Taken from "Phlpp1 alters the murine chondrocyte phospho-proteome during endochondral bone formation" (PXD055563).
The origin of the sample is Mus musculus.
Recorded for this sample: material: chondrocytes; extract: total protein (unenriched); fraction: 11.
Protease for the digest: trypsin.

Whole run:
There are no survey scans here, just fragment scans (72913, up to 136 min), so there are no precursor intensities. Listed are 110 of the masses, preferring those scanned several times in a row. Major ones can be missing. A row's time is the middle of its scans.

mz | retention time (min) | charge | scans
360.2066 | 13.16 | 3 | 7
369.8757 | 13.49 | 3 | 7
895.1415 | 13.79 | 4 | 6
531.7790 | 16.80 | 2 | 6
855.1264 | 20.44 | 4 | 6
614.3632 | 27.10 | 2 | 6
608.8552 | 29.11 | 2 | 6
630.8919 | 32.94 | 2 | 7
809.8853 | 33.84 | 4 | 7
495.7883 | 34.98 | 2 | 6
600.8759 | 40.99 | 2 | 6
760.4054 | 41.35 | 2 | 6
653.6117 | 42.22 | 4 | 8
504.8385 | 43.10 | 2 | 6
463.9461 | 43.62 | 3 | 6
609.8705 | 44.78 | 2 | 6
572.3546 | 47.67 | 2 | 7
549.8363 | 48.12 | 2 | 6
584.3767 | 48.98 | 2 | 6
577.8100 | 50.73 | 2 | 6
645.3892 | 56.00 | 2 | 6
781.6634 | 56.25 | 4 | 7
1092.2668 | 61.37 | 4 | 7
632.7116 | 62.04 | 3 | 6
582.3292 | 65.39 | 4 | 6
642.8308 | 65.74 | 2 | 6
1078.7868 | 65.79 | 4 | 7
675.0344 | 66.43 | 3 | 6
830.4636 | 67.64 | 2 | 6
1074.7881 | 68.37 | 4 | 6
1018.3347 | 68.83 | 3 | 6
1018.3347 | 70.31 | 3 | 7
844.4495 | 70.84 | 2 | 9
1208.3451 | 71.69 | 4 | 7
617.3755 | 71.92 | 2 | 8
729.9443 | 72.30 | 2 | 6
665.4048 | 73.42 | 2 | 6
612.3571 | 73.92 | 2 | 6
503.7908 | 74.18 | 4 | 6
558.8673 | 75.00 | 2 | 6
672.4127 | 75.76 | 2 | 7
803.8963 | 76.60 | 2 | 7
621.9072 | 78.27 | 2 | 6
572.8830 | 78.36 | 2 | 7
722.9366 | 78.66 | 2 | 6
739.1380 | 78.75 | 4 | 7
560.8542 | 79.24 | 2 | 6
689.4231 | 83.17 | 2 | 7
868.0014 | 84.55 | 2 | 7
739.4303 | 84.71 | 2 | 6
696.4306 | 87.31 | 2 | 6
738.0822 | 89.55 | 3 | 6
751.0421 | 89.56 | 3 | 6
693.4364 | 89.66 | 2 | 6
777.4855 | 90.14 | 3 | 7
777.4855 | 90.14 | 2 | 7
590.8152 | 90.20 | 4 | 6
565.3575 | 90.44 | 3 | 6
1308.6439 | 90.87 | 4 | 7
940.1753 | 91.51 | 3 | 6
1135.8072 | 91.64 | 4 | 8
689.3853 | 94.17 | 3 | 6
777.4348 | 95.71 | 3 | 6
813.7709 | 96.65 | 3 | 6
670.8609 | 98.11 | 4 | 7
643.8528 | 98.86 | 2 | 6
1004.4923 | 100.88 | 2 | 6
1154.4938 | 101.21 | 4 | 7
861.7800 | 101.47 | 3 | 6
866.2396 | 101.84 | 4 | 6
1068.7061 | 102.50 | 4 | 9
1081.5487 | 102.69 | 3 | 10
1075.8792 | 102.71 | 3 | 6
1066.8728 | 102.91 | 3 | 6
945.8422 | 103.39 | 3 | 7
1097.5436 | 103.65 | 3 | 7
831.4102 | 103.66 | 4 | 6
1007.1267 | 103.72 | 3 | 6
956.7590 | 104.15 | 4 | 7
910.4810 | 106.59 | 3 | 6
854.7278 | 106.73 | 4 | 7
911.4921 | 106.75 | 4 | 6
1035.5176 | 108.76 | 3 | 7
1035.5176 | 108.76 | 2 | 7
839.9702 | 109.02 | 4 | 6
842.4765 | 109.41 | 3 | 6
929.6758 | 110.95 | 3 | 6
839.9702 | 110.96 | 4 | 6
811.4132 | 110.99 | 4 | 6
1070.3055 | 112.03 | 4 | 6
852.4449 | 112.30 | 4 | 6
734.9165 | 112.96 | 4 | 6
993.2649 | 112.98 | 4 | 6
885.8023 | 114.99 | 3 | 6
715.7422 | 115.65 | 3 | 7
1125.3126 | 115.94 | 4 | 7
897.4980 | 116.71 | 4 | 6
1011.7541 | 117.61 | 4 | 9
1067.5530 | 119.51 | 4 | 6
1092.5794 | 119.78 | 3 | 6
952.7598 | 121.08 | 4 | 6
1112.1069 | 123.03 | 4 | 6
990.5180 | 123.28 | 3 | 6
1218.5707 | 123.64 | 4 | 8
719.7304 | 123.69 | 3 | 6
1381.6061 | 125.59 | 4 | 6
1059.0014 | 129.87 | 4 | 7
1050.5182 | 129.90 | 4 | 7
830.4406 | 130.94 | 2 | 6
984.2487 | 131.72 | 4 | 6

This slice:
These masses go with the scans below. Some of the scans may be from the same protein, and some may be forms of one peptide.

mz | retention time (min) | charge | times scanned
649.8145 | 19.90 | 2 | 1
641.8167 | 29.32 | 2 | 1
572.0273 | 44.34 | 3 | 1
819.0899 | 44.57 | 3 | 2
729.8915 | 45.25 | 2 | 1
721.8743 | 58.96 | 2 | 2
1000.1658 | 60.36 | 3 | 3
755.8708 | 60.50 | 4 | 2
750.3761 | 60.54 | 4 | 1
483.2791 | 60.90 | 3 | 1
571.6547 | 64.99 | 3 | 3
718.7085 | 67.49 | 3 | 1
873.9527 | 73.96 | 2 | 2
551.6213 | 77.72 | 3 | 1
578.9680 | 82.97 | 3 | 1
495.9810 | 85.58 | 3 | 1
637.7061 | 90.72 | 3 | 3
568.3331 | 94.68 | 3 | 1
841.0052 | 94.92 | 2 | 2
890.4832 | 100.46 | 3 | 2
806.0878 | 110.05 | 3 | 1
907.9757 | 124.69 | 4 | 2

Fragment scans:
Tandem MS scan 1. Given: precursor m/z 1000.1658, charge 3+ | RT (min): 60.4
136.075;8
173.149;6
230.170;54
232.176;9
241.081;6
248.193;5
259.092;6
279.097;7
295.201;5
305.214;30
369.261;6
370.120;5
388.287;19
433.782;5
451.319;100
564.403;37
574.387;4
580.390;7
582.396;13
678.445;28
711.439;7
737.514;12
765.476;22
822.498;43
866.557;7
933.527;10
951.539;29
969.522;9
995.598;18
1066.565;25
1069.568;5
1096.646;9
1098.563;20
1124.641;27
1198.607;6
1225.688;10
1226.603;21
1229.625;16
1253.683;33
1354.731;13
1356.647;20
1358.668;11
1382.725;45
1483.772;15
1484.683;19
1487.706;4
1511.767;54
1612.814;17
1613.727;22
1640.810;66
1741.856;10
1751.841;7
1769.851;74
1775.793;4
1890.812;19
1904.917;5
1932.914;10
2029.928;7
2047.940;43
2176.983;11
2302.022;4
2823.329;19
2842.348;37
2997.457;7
Top hit: (+304.21)-K(+304.21)EEEEEEEEYDEGSNLK(+304.21) (0.99)
Protein: Malectin (Mlec, Q6ZQI3)
Peak assignments: 136.075 (imm(Y)), 241.081 (int(EE-H2O)), 259.092 (int(EE)), 279.097 (int(YD)), 305.214 (intact tag), 369.261 (b1 2+), 433.782 (b2 2+), 451.319 (y1), 564.403 (y2), 678.445 (y3), 737.514 (b1), 765.476 (y4), 822.498 (y5), 866.557 (b2), 933.527 (y6-H2O), 951.539 (y6), 995.598 (b3), 1066.565 (y7), 1096.646 (a4), 1124.641 (b4), 1225.688 (a5), 1229.625 (y8), 1253.683 (b5), 1354.731 (a6), 1358.668 (y9), 1382.725 (b6), 1483.772 (a7), 1487.706 (y10), 1511.767 (b7), 1612.814 (a8), 1640.810 (b8), 1741.856 (a9), 1751.841 (b9-H2O), 1769.851 (b9), 1904.917 (a10), 1932.914 (b10), 2029.928 (b11-H2O), 2047.940 (b11), 2176.983 (b12)

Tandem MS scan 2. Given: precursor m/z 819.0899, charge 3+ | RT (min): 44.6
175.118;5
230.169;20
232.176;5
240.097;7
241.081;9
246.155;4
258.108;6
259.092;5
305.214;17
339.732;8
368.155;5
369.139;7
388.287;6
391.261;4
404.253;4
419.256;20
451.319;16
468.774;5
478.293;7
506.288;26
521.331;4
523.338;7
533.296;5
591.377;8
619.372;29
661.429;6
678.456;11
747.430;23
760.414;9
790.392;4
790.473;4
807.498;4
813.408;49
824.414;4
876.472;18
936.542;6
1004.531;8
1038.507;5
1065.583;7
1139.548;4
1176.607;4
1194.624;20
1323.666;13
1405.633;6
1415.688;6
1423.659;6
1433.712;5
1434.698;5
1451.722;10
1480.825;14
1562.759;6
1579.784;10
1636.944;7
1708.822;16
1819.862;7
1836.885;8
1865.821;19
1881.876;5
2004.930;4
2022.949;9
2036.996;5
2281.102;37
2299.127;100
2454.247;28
Top hit: (+304.21)-NSLQEQQEEEEEARK(+304.21) (0.99)
Protein: Myosin-10 (Myh10, Q61879)
Peak assignments: 240.097 (int(QE-H2O)), 241.081 (int(EE-H2O)), 258.108 (int(QE)), 259.092 (int(EE)), 305.214 (intact tag), 339.732 (y3 2+), 391.261 (a1), 404.253 (y4 2+), 419.256 (b1), 451.319 (y1), 468.774 (y5 2+), 478.293 (a2), 506.288 (b2), 533.296 (y6 2+), 591.377 (a3), 619.372 (b3), 661.429 (y3-NH3), 678.456 (y3), 747.430 (b4), 790.392 (y10 2+), 790.473 (y4-NH3), 807.498 (y4), 813.408 (parent-NH3 3+), 876.472 (b5), 936.542 (y5), 1004.531 (b6), 1065.583 (y6), 1176.607 (y7-H2O), 1194.624 (y7), 1323.666 (y8), 1433.712 (y9-H2O), 1434.698 (y9-NH3), 1451.722 (y9), 1562.759 (y10-NH3), 1579.784 (y10), 1708.822 (y11), 1819.862 (y12-NH3), 1836.885 (y12), 2004.930 (b14), 2036.996 (y14)

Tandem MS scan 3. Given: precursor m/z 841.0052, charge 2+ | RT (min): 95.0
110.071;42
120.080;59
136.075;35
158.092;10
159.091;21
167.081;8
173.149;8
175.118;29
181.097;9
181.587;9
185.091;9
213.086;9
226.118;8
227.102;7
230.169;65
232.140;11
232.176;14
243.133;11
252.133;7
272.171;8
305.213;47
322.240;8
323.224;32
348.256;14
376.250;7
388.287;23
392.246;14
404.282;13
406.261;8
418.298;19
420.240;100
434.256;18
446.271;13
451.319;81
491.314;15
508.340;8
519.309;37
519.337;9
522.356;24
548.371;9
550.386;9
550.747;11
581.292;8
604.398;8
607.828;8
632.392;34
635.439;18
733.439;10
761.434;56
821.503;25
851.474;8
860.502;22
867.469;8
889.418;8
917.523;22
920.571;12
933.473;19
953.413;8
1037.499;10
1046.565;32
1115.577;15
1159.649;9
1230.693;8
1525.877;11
Top hit: (+304.21)-DVLEVGELAK(+304.21) (0.99)
Protein: N-alpha-acetyltransferase 50 (Naa50, Q6PGB6)
Peak assignments: 243.133 (int(LE)), 305.213 (intact tag), 392.246 (a1), 420.240 (b1), 451.319 (y1), 491.314 (a2), 519.309 (b2), 522.356 (y2), 604.398 (a3), 632.392 (b3), 635.439 (y3), 733.439 (a4), 761.434 (b4), 821.503 (y5), 860.502 (b5), 917.523 (b6), 920.571 (y6), 1046.565 (b7), 1159.649 (b8), 1230.693 (b9)

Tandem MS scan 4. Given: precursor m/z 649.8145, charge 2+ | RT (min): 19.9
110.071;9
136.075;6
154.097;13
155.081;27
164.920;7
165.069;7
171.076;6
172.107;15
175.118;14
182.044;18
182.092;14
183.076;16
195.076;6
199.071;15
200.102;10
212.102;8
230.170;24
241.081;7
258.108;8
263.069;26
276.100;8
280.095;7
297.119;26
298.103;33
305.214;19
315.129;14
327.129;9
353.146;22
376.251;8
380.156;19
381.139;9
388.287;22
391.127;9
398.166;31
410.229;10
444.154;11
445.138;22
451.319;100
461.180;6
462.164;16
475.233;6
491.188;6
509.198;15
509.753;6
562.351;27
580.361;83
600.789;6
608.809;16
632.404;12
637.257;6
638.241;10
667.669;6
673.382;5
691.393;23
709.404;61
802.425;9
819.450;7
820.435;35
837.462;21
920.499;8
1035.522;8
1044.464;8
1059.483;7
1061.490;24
Top hit: QADM(+15.99)QEEK(+304.21) (0.99)
Protein: Puromycin-sensitive aminopeptidase (Npepps, Q11011)
Peak assignments: 172.107 (a2), 182.092 (b2-H2O), 183.076 (b2-NH3), 200.102 (b2), 258.108 (int(QE)), 263.069 (int(DM(+15.99))), 276.100 (int(M(+15.99)Q)), 297.119 (b3-H2O), 298.103 (b3-NH3), 305.214 (intact tag), 315.129 (b3), 391.127 (int(DM(+15.99)Q)), 398.166 (b4-CH4SO), 410.229 (y4-H2O 2+), 444.154 (b4-H2O), 445.138 (b4-NH3), 451.319 (y1), 462.164 (b4), 562.351 (y2-H2O), 580.361 (y2), 691.393 (y3-H2O), 709.404 (y3), 819.450 (y4-H2O), 820.435 (y4-NH3), 837.462 (y4), 920.499 (y5-CH4SO), 1035.522 (y6-CH4SO)

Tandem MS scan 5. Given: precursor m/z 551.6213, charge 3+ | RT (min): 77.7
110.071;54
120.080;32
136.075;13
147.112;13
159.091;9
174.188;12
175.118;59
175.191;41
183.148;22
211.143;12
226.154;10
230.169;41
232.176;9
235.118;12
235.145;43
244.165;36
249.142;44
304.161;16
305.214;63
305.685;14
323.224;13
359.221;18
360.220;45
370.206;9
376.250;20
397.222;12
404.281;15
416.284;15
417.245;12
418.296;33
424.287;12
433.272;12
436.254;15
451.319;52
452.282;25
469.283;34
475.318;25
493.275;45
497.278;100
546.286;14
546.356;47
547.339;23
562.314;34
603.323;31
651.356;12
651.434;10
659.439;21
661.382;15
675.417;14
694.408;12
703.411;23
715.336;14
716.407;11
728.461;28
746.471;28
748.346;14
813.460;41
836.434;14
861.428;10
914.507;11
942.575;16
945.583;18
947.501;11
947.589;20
Top hit: (+304.21)-QEVMISDLEER (0.90)
Protein: Myosin-10 (Myh10, Q61879)
Peak assignments: 175.118 (y1), 304.161 (y2), 305.214 (intact tag), 433.272 (b1), 546.286 (y4), 562.314 (b2), 661.382 (b3), 748.346 (y6), 861.428 (y7)

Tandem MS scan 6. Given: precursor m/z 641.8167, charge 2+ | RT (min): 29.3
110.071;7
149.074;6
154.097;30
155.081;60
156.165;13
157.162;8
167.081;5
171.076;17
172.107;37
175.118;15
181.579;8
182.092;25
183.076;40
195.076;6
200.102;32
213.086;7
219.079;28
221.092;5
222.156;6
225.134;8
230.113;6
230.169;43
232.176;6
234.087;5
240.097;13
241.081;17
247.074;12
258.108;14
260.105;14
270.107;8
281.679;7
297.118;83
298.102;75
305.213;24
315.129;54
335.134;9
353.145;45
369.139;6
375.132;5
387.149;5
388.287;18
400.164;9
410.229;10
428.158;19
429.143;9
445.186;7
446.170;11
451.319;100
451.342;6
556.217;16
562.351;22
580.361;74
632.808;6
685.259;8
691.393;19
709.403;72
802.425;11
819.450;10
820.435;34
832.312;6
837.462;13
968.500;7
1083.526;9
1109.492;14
Relative to scan 4, the neutral mass is about 16.00 Da lighter. Recurring here: that scan's b2, b3, y1, y2, y3 and y4. Shifted by that mass: scan 4's b4 to 446.170.
Top hit: QADMQEEK(+304.21) (0.99)
Protein: Puromycin-sensitive aminopeptidase (Npepps, Q11011)
Peak assignments: 172.107 (a2), 182.092 (b2-H2O), 183.076 (b2-NH3), 200.102 (b2), 219.079 (int(DM-CO)), 230.113 (int(QE-CO)), 240.097 (int(QE-H2O)), 247.074 (int(DM)), 258.108 (int(QE)), 260.105 (int(MQ)), 297.118 (b3-H2O), 298.102 (b3-NH3), 305.213 (intact tag), 315.129 (b3), 369.139 (int(QEE-H2O)), 375.132 (int(DMQ)), 387.149 (int(QEE)), 410.229 (y4-H2O 2+), 428.158 (b4-H2O), 429.143 (b4-NH3), 446.170 (b4), 451.319 (y1), 556.217 (b5-H2O), 562.351 (y2-H2O), 580.361 (y2), 632.808 (parent-H2O 2+), 685.259 (b6-H2O), 691.393 (y3-H2O), 709.403 (y3), 819.450 (y4-H2O), 820.435 (y4-NH3), 832.312 (b7), 837.462 (y4), 968.500 (y5), 1083.526 (y6)

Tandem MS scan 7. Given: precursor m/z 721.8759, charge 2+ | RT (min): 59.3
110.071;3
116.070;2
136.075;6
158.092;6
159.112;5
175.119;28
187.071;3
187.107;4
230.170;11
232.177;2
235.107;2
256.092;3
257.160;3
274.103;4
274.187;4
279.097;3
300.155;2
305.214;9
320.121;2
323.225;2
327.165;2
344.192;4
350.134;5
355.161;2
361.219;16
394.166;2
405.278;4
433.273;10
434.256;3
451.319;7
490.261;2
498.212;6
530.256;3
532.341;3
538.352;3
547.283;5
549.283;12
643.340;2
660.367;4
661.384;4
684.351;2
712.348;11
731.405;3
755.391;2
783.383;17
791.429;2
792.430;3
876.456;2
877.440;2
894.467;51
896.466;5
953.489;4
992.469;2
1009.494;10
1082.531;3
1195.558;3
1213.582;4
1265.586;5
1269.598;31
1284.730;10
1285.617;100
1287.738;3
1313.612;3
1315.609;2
Top hit: (+304.21)-EDYALGESVR (0.99)
Protein: E3 ubiquitin-protein ligase RNF126 (Rnf126, Q91YL2)
Peak assignments: 136.075 (imm(Y)), 158.092 (y1-NH3), 159.112 (int(SV-CO)), 175.119 (y1), 187.071 (int(GE)), 187.107 (int(SV)), 235.107 (int(YA)), 256.092 (int(GES-H2O)), 257.160 (y2-NH3), 274.103 (int(GES)), 274.187 (y2), 279.097 (int(DY)), 300.155 (int(LGE)), 305.214 (intact tag), 344.192 (y3-NH3), 350.134 (int(DYA)), 361.219 (y3), 434.256 (b1), 490.261 (y4), 530.256 (y5-NH3), 547.283 (y5), 549.283 (b2), 643.340 (y6-NH3), 660.367 (y6), 684.351 (a3), 712.348 (b3), 731.405 (y7), 755.391 (a4), 783.383 (b4), 876.456 (y8-H2O), 877.440 (y8-NH3), 894.467 (y8), 896.466 (b5), 953.489 (b6), 992.469 (y9-NH3), 1009.494 (y9), 1082.531 (b7)

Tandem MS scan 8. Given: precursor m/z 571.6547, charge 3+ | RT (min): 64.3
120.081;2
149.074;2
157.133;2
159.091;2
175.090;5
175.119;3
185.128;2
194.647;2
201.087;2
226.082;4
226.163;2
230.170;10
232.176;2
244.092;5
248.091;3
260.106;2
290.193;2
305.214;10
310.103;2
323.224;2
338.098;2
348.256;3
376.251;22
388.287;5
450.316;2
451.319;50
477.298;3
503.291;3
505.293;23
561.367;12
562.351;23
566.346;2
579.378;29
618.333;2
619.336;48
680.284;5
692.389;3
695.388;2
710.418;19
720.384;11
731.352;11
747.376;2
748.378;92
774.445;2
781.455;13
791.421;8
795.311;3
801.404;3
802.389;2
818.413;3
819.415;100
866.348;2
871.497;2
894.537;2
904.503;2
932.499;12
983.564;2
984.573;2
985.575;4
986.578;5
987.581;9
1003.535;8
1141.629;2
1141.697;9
Top hit: (+304.21)-AENEALAMQK(+304.21) (0.99)
Protein: B-cell receptor-associated protein 31 (Bcap31, Q61335)
Peak assignments: 157.133 (int(AL-CO)), 185.128 (int(AL)), 201.087 (int(EA)), 226.082 (int(EN-H2O)), 226.163 (y1 2+), 244.092 (int(EN)), 260.106 (int(MQ)), 290.193 (y2 2+), 305.214 (intact tag), 348.256 (a1), 376.251 (b1), 451.319 (y1), 477.298 (a2), 505.293 (b2), 561.367 (y2-H2O), 562.351 (y2-NH3), 579.378 (y2), 619.336 (b3), 710.418 (y3), 720.384 (a4), 731.352 (b4-NH3), 748.378 (b4), 781.455 (y4), 791.421 (a5), 801.404 (b5-H2O), 802.389 (b5-NH3), 819.415 (b5), 894.537 (y5), 904.503 (a6), 932.499 (b6), 1003.535 (b7)

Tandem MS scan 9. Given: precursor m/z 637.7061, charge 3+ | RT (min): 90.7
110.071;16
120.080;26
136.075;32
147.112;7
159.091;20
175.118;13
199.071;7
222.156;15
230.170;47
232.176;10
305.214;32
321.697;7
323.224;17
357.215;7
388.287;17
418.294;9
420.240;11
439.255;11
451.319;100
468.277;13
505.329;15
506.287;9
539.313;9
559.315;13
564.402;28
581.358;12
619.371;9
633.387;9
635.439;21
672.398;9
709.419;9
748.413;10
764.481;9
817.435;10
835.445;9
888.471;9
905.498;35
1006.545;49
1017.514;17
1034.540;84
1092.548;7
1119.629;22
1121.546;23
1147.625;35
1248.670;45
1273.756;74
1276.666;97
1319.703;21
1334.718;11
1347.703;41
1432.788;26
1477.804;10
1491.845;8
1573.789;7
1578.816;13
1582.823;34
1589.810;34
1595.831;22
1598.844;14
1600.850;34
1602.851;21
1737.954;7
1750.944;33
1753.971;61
Top hit: (+304.21)-RDLSEELEALK(+304.21) (0.99)
Protein: Myosin-10 (Myh10, Q61879)
Peak assignments: 305.214 (intact tag), 451.319 (y1), 559.315 (b2-NH3), 564.402 (y2), 635.439 (y3), 672.398 (b3-NH3), 764.481 (y4), 888.471 (b5-NH3), 905.498 (b5), 1006.545 (a6), 1017.514 (b6-NH3), 1034.540 (b6), 1119.629 (a7), 1147.625 (b7), 1248.670 (a8), 1276.666 (b8), 1319.703 (a9), 1347.703 (b9), 1432.788 (y10-H2O)

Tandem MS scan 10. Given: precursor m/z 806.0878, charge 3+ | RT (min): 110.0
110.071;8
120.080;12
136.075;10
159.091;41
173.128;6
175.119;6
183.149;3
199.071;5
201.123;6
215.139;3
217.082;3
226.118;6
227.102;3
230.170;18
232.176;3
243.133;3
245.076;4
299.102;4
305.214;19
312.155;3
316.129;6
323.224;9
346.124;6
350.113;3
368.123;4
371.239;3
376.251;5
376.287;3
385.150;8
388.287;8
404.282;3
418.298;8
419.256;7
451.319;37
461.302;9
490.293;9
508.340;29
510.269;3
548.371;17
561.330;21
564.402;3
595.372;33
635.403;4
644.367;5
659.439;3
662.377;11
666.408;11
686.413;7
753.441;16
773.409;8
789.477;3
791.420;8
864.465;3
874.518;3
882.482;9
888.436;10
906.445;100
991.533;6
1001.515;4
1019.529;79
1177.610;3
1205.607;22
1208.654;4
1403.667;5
Top hit: (+304.21)-NAATEDLWESLESASGK(+304.21) (0.99)
Protein: Puromycin-sensitive aminopeptidase (Npepps, Q11011)
Peak assignments: 159.091 (imm(W)), 173.128 (int(SL-CO)), 199.071 (int(ES-H2O)), 201.123 (int(SL)), 215.139 (int(LE-CO)), 217.082 (int(ES)), 243.133 (int(LE)), 245.076 (int(ED)), 305.214 (intact tag), 316.129 (int(WE)), 346.124 (int(TED)), 419.256 (b1), 451.319 (y1), 490.293 (b2), 508.340 (y2), 561.330 (b3), 595.372 (y3), 644.367 (b4-H2O), 662.377 (b4), 666.408 (y4), 753.441 (y5), 773.409 (b5-H2O), 791.420 (b5), 864.465 (y6-H2O), 882.482 (y6), 888.436 (b6-H2O), 906.445 (b6), 991.533 (a7), 1001.515 (b7-H2O), 1019.529 (b7), 1177.610 (a8), 1205.607 (b8), 1403.667 (b10-H2O)

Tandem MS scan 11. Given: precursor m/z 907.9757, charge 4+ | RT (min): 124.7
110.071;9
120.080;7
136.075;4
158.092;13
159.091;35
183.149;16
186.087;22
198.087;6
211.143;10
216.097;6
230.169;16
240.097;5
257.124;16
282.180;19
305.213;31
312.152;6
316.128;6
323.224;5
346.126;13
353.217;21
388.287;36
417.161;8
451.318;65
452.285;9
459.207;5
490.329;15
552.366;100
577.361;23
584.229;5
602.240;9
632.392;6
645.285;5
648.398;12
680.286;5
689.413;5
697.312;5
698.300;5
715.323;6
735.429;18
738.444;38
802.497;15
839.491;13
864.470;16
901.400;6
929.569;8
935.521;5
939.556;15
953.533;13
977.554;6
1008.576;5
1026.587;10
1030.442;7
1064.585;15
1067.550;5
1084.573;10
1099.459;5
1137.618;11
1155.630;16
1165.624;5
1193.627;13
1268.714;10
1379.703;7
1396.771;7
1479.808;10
Top hit: NAATEDLWESLESASGK(+304.21)PIAAVMNTWTK(+304.21) (0.90)
Protein: Puromycin-sensitive aminopeptidase (Npepps, Q11011)
Peak assignments: 158.092 (a2), 159.091 (imm(W)), 183.149 (int(PI-CO)), 186.087 (b2), 198.087 (int(NT-H2O)), 211.143 (int(PI)), 216.097 (int(NT)), 240.097 (b3-NH3), 257.124 (b3), 282.180 (int(PIA)), 305.213 (intact tag), 316.128 (int(WE)), 353.217 (int(PIAA)), 417.161 (int(ATED)), 451.318 (y1), 452.285 (int(PIAAV)), 459.207 (int(TEDL)), 490.329 (int(GK(+304.21))), 552.366 (y2), 577.361 (int(SGK(+304.21))), 584.229 (b6-H2O), 602.240 (b6), 648.398 (int(ASGK(+304.21))), 697.312 (b7-H2O), 698.300 (b7-NH3), 715.323 (b7), 738.444 (y3), 839.491 (y4), 901.400 (b8), 935.521 (y5-H2O), 953.533 (y5), 1030.442 (b9), 1067.550 (y6-NH3), 1084.573 (y6), 1099.459 (b10-H2O), 1165.624 (y7-H2O)

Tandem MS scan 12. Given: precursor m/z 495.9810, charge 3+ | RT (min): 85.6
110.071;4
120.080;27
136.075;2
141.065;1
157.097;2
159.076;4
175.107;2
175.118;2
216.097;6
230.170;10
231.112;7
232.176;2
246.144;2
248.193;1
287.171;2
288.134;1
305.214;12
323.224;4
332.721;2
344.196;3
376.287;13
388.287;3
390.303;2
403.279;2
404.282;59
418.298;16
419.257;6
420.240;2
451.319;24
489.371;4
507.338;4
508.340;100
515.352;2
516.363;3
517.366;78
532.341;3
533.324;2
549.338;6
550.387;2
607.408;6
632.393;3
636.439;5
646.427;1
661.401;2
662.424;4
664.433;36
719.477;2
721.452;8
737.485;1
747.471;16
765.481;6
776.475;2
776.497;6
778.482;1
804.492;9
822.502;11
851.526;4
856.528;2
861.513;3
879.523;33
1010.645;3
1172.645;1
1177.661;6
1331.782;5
Top hit: (+304.21)-VIFTGGVGK(+304.21) (0.99)
Protein: Choline/ethanolaminephosphotransferase 1 (Cept1, Q8BGS7)
Peak assignments: 120.080 (imm(F)), 141.065 (int(TG-H2O)), 157.097 (int(GV)), 159.076 (int(TG)), 216.097 (int(TGG)), 305.214 (intact tag), 332.721 (y4 2+), 376.287 (a1), 404.282 (b1), 451.319 (y1), 489.371 (a2), 508.340 (y2), 517.366 (b2), 607.408 (y3), 636.439 (a3), 646.427 (b3-H2O), 664.433 (b3), 721.452 (y5), 737.485 (a4), 747.471 (b4-H2O), 765.481 (b4), 804.492 (b5-H2O), 822.502 (b5), 851.526 (a6), 861.513 (b6-H2O), 879.523 (b6)

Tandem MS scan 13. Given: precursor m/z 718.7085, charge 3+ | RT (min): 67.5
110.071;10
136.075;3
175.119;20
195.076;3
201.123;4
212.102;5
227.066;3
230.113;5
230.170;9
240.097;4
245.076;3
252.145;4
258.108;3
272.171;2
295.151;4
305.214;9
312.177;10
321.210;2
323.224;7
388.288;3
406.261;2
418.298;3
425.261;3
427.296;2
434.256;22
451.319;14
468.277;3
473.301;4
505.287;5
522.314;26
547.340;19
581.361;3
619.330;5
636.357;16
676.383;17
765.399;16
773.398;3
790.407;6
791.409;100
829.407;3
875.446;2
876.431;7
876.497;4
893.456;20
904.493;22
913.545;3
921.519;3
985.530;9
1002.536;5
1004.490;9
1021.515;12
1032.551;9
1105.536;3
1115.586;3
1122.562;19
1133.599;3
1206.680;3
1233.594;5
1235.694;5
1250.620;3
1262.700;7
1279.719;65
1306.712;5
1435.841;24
Top hit: (+304.21)-ELEDLQTQQENPLHR (0.99)
Protein: Selenoprotein N (Selenon, D3Z2R5)
Peak assignments: 110.071 (imm(H)), 175.119 (y1), 212.102 (int(NP)), 227.066 (int(ED-H2O)), 230.113 (int(QT)), 240.097 (int(QE-H2O)), 245.076 (int(ED)), 258.108 (int(QE)), 295.151 (y2-NH3), 305.214 (intact tag), 312.177 (y2), 406.261 (a1), 425.261 (y3), 434.256 (b1), 505.287 (y4-NH3), 522.314 (y4), 547.340 (b2), 619.330 (y5-NH3), 636.357 (y5), 676.383 (b3), 765.399 (y6), 773.398 (b4-H2O), 791.409 (b4), 875.446 (y7-H2O), 876.431 (y7-NH3), 876.497 (a5), 893.456 (y7), 904.493 (b5), 1004.490 (y8-NH3), 1021.515 (y8), 1032.551 (b6), 1105.536 (y9-NH3), 1115.586 (b7-H2O), 1122.562 (y9), 1133.599 (b7), 1233.594 (y10-NH3), 1250.620 (y10)

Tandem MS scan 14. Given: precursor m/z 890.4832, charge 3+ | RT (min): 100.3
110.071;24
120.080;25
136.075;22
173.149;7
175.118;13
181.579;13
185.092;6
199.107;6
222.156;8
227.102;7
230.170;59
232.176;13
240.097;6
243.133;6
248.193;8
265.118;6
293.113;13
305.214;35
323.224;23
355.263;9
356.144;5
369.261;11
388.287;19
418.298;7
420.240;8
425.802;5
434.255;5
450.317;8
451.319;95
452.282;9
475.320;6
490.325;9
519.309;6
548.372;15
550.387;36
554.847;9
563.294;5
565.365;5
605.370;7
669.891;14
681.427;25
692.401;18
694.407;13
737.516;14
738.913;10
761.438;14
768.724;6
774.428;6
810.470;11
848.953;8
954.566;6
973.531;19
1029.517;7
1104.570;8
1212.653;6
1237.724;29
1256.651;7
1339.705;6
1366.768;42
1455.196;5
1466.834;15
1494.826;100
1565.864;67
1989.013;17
Top hit: (+304.21)-K(+304.21)LEEEEQAMYEMVK(+304.21) (0.99)
Protein: LEM domain-containing protein 2 (Lemd2, Q6DVA0)
Peak assignments: 136.075 (imm(Y)), 243.133 (int(LE)), 265.118 (int(YE-CO)), 293.113 (int(YE)), 305.214 (intact tag), 369.261 (b1 2+), 425.802 (b2 2+), 451.319 (y1), 490.325 (b3 2+), 550.387 (y2), 554.847 (b4 2+), 681.427 (y3), 737.516 (b1), 738.913 (b7-H2O 2+), 774.428 (b8-H2O 2+), 810.470 (y4), 848.953 (b9 2+), 973.531 (y5), 1104.570 (y6), 1237.724 (b5), 1366.768 (b6), 1466.834 (a7), 1494.826 (b7), 1565.864 (b8), 1989.013 (b11)

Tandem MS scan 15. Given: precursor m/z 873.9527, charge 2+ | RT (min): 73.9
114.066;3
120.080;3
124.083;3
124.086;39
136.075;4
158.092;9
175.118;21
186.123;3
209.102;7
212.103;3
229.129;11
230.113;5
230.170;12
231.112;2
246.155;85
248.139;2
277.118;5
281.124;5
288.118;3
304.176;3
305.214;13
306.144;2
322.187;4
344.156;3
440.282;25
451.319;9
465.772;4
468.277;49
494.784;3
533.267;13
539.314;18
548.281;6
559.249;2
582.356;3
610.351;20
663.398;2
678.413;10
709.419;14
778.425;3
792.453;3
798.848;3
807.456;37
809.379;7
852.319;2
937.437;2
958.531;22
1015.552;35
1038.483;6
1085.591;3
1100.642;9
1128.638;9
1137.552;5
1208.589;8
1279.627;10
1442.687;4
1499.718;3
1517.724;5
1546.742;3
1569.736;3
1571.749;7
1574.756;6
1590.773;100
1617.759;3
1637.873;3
Top hit: (+304.21)-YAAVTQFEATDAR (0.99)
Protein: Puromycin-sensitive aminopeptidase (Npepps, Q11011)
Peak assignments: 120.080 (imm(F)), 136.075 (imm(Y)), 158.092 (y1-NH3), 175.118 (y1), 212.103 (int(TQ-H2O)), 229.129 (y2-NH3), 230.113 (int(TQ)), 246.155 (y2), 277.118 (int(FE)), 288.118 (int(ATD)), 305.214 (intact tag), 344.156 (y3-NH3), 440.282 (a1), 468.277 (b1), 533.267 (y5), 539.314 (b2), 582.356 (a3), 610.351 (b3), 709.419 (b4), 792.453 (b5-H2O), 809.379 (y7), 937.437 (y8), 1038.483 (y9), 1085.591 (b7), 1137.552 (y10), 1208.589 (y11), 1279.627 (y12)

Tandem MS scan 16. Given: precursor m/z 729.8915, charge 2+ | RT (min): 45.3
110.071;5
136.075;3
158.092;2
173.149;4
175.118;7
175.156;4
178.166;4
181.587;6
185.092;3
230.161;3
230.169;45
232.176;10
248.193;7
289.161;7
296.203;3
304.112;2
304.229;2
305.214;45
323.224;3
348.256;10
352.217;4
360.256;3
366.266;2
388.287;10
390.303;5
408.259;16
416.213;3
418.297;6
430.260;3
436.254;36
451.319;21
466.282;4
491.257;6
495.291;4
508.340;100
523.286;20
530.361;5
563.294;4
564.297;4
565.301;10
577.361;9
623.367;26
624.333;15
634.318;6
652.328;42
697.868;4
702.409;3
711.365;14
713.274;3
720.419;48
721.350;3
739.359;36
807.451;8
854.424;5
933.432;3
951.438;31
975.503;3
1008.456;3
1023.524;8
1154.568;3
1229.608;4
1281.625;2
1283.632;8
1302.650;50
Top hit: (+304.21)-MSESPN(+0.98)GK(+304.21) (0.99)
Protein: Lipid droplet-associated hydrolase (Ldah, Q8BVA5)
Peak assignments: 185.092 (int(SP)), 304.112 (int(SES)), 305.214 (intact tag), 408.259 (a1), 436.254 (b1), 451.319 (y1), 495.291 (a2), 508.340 (y2), 523.286 (b2), 623.367 (y3), 624.333 (a3), 634.318 (b3-H2O), 652.328 (b3), 702.409 (y4-H2O), 711.365 (a4), 720.419 (y4), 721.350 (b4-H2O), 739.359 (b4), 807.451 (y5), 933.432 (b6-H2O), 951.438 (b6), 1008.456 (b7), 1023.524 (y7)

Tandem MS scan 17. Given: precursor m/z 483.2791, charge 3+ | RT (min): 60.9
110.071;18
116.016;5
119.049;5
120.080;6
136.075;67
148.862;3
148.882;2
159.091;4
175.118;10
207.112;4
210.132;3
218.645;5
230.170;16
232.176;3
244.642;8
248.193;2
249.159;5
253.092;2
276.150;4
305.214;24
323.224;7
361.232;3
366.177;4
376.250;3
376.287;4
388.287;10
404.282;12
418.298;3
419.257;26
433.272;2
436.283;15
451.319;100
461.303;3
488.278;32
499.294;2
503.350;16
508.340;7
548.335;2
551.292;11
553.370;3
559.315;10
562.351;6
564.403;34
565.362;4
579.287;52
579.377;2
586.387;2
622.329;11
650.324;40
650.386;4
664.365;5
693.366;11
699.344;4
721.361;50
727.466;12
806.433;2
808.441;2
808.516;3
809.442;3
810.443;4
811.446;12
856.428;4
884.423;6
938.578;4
Top hit: (+304.21)-NC(+57.02)AAYLK(+304.21) (0.99)
Protein: Myosin-10 (Myh10, Q61879) (or a close relative)
Peak assignments: 136.075 (imm(Y)), 305.214 (intact tag), 419.257 (b1), 451.319 (y1), 551.292 (a2), 564.403 (y2), 579.287 (b2), 622.329 (a3), 650.324 (b3), 693.366 (a4), 721.361 (b4), 727.466 (y3), 856.428 (a5), 884.423 (b5)

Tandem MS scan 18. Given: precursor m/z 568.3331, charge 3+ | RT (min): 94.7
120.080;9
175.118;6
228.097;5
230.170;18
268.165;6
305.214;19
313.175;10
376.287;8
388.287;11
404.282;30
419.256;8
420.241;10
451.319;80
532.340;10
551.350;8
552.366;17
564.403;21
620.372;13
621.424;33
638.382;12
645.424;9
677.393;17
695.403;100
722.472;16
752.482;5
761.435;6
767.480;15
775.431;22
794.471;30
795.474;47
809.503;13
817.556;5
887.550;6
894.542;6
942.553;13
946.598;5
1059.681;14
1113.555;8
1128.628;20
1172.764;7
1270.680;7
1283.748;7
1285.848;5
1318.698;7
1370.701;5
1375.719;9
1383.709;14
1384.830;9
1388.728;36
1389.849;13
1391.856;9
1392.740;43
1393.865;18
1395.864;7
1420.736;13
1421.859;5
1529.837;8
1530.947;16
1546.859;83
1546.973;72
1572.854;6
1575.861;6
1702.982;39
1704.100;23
Top hit: unknown

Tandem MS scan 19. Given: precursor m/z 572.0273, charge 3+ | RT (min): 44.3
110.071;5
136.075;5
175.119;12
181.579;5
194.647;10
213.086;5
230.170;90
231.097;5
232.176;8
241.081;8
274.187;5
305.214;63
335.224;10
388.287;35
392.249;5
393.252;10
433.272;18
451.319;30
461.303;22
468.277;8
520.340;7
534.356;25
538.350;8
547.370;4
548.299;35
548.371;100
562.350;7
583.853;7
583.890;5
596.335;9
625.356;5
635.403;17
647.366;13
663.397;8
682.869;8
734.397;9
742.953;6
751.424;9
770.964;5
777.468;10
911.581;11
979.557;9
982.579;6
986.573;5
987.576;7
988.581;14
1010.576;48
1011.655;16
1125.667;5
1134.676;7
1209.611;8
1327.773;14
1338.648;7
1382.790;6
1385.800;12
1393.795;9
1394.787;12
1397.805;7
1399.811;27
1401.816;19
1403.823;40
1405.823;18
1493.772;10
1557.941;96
Top hit: (+304.21)-QDVSK(+304.21)PK(+304.21) (0.99)
Protein: Lipid droplet-associated hydrolase (Ldah, Q8BVA5)
Peak assignments: 305.214 (intact tag), 433.272 (b1), 451.319 (y1), 534.356 (y4 2+), 548.299 (b2), 548.371 (y2), 583.853 (b5 2+), 583.890 (y5 2+), 647.366 (b3), 734.397 (b4)

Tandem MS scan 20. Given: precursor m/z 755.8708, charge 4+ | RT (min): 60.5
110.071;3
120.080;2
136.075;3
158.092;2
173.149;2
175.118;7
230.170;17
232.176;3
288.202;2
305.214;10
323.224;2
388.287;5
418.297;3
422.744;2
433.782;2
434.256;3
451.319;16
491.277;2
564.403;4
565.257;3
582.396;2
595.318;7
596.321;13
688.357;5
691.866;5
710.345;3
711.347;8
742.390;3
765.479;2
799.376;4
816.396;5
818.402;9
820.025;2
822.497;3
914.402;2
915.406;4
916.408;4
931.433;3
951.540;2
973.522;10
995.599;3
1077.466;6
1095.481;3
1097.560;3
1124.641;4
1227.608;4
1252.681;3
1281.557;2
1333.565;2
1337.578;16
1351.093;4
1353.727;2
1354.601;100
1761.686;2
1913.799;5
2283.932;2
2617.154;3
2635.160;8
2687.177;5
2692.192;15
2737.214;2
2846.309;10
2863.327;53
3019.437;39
Top hit: (+304.21)-K(+304.21)EEEEEEEEYDEGSNLK(+304.21) with a sodium ion in place of a proton (+21.982 Da) (unlocalised) (0.40)
Protein: Malectin (Mlec, Q6ZQI3), if the peptide is right
Peak assignments: 136.075 (imm(Y)), 305.214 (intact tag), 433.782 (b2 2+), 451.319 (y1), 564.403 (y2), 691.866 (b6 2+), 765.479 (y4), 822.497 (y5), 951.540 (y6), 995.599 (b3), 1124.641 (b4), 2283.932 (y16)

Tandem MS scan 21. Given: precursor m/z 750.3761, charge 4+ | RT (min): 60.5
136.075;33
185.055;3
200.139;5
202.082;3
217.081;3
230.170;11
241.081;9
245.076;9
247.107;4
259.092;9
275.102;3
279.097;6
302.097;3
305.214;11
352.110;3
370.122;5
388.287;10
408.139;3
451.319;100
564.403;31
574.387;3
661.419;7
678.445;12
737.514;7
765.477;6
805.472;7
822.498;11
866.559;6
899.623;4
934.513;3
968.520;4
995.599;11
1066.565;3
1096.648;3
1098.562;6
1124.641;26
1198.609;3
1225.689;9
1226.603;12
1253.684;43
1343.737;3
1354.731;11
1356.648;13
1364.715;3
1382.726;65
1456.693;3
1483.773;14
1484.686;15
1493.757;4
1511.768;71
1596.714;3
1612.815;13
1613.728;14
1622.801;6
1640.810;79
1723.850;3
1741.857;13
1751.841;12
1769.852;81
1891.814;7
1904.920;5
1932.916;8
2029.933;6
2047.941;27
The same neutral mass as scan 1, at another charge and at about the same time. The peaks in common include that scan's b10, b11, y1, y2, y3, y4, y5 and y7.
Top hit: (+304.21)-K(+304.21)EEEEEEEEYDEGSNLK(+304.21) (0.99)
Protein: Malectin (Mlec, Q6ZQI3)
Peak assignments: 136.075 (imm(Y)), 202.082 (int(SN)), 217.081 (int(DE-CO)), 241.081 (int(EE-H2O)), 245.076 (int(DE)), 259.092 (int(EE)), 279.097 (int(YD)), 302.097 (int(DEG)), 305.214 (intact tag), 408.139 (int(EYD)), 451.319 (y1), 564.403 (y2), 661.419 (y3-NH3), 678.445 (y3), 737.514 (b1), 765.477 (y4), 805.472 (y5-NH3), 822.498 (y5), 866.559 (b2), 934.513 (y6-NH3), 995.599 (b3), 1066.565 (y7), 1096.648 (a4), 1124.641 (b4), 1225.689 (a5), 1253.684 (b5), 1354.731 (a6), 1364.715 (b6-H2O), 1382.726 (b6), 1483.773 (a7), 1493.757 (b7-H2O), 1511.768 (b7), 1612.815 (a8), 1622.801 (b8-H2O), 1640.810 (b8), 1741.857 (a9), 1751.841 (b9-H2O), 1769.852 (b9), 1904.920 (a10), 1932.916 (b10), 2029.933 (b11-H2O), 2047.941 (b11)

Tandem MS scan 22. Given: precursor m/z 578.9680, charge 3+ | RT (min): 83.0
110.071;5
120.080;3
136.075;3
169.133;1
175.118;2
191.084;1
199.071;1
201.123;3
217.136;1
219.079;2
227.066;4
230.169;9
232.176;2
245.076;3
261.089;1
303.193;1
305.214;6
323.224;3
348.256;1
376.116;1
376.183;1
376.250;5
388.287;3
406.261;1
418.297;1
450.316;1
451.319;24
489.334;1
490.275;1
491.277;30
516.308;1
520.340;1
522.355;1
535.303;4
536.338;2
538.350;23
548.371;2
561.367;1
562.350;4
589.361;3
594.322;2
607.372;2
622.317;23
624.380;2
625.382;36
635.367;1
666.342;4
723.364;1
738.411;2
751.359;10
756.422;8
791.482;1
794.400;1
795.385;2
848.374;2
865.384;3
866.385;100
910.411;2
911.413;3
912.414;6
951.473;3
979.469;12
Top hit: (+304.21)-ADMEDLMSSK(+304.21) (0.99)
Protein: Myosin-10 (Myh10, Q61879)
Peak assignments: 191.084 (int(MS-CO)), 219.079 (int(MS)), 227.066 (int(ED-H2O)), 245.076 (int(ED)), 261.089 (int(ME)), 305.214 (intact tag), 348.256 (a1), 376.116 (int(DME)), 376.250 (b1), 451.319 (y1), 491.277 (b2), 520.340 (y2-H2O), 538.350 (y2), 594.322 (a3), 607.372 (y3-H2O), 622.317 (b3), 625.382 (y3), 723.364 (a4), 738.411 (y4-H2O), 751.359 (b4), 756.422 (y4), 848.374 (b5-H2O), 866.385 (b5), 951.473 (a6), 979.469 (b6)

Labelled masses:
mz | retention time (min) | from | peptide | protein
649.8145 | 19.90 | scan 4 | QADM(+15.99)QEEK(+304.21) | Npepps
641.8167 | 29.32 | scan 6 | QADMQEEK(+304.21) | Npepps
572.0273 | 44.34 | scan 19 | (+304.21)-QDVSK(+304.21)PK(+304.21) | Ldah
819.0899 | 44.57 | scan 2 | (+304.21)-NSLQEQQEEEEEARK(+304.21) | Myh10
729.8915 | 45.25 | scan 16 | (+304.21)-MSESPN(+0.98)GK(+304.21) | Ldah
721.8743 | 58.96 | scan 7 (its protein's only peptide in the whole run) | (+304.21)-EDYALGESVR | Rnf126 (rests on one peptide)
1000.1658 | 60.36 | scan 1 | (+304.21)-K(+304.21)EEEEEEEEYDEGSNLK(+304.21) | Mlec
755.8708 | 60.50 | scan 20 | (+304.21)-K(+304.21)EEEEEEEEYDEGSNLK(+304.21) with a sodium ion in place of a proton (+21.982 Da) (unlocalised) (only a guess) | Mlec, if the peptide is right
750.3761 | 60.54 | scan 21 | (+304.21)-K(+304.21)EEEEEEEEYDEGSNLK(+304.21) | Mlec
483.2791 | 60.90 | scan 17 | (+304.21)-NC(+57.02)AAYLK(+304.21) | Myh10 (or a close relative)
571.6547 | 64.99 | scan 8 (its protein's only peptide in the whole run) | (+304.21)-AENEALAMQK(+304.21) | Bcap31 (rests on one peptide)
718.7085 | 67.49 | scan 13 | (+304.21)-ELEDLQTQQENPLHR | Selenon
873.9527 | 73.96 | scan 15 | (+304.21)-YAAVTQFEATDAR | Npepps
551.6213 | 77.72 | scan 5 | (+304.21)-QEVMISDLEER | Myh10
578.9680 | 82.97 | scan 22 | (+304.21)-ADMEDLMSSK(+304.21) | Myh10
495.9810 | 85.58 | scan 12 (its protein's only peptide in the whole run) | (+304.21)-VIFTGGVGK(+304.21) | Cept1 (rests on one peptide)
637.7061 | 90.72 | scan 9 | (+304.21)-RDLSEELEALK(+304.21) | Myh10
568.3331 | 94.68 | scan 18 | unknown | -
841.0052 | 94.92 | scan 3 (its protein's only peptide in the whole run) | (+304.21)-DVLEVGELAK(+304.21) | Naa50 (rests on one peptide)
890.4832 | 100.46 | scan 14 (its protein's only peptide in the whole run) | (+304.21)-K(+304.21)LEEEEQAMYEMVK(+304.21) | Lemd2 (rests on one peptide)
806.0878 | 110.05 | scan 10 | (+304.21)-NAATEDLWESLESASGK(+304.21) | Npepps
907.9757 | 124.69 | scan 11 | NAATEDLWESLESASGK(+304.21)PIAAVMNTWTK(+304.21) | Npepps

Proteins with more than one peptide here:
- Scans 2, 5, 9, 17 and 22: 5 peptides of Myosin-10 (Myh10, Q61879). These scans cover residues 822-828, 1032-1042, 1142-1152, 1346-1360 and 1511-1520 of its 1976 residues. 1 of the peptides could also come from a close relative.
- Scans 4, 6, 10, 11 and 15: 4 peptides of Puromycin-sensitive aminopeptidase (Npepps, Q11011). These scans cover residues 174-186, 473-500 and 770-777 of its 920 residues.
- Scans 16 and 19: 2 peptides of Lipid droplet-associated hydrolase (Ldah, Q8BVA5). These scans cover residues 38-44 and 171-178 of its 326 residues.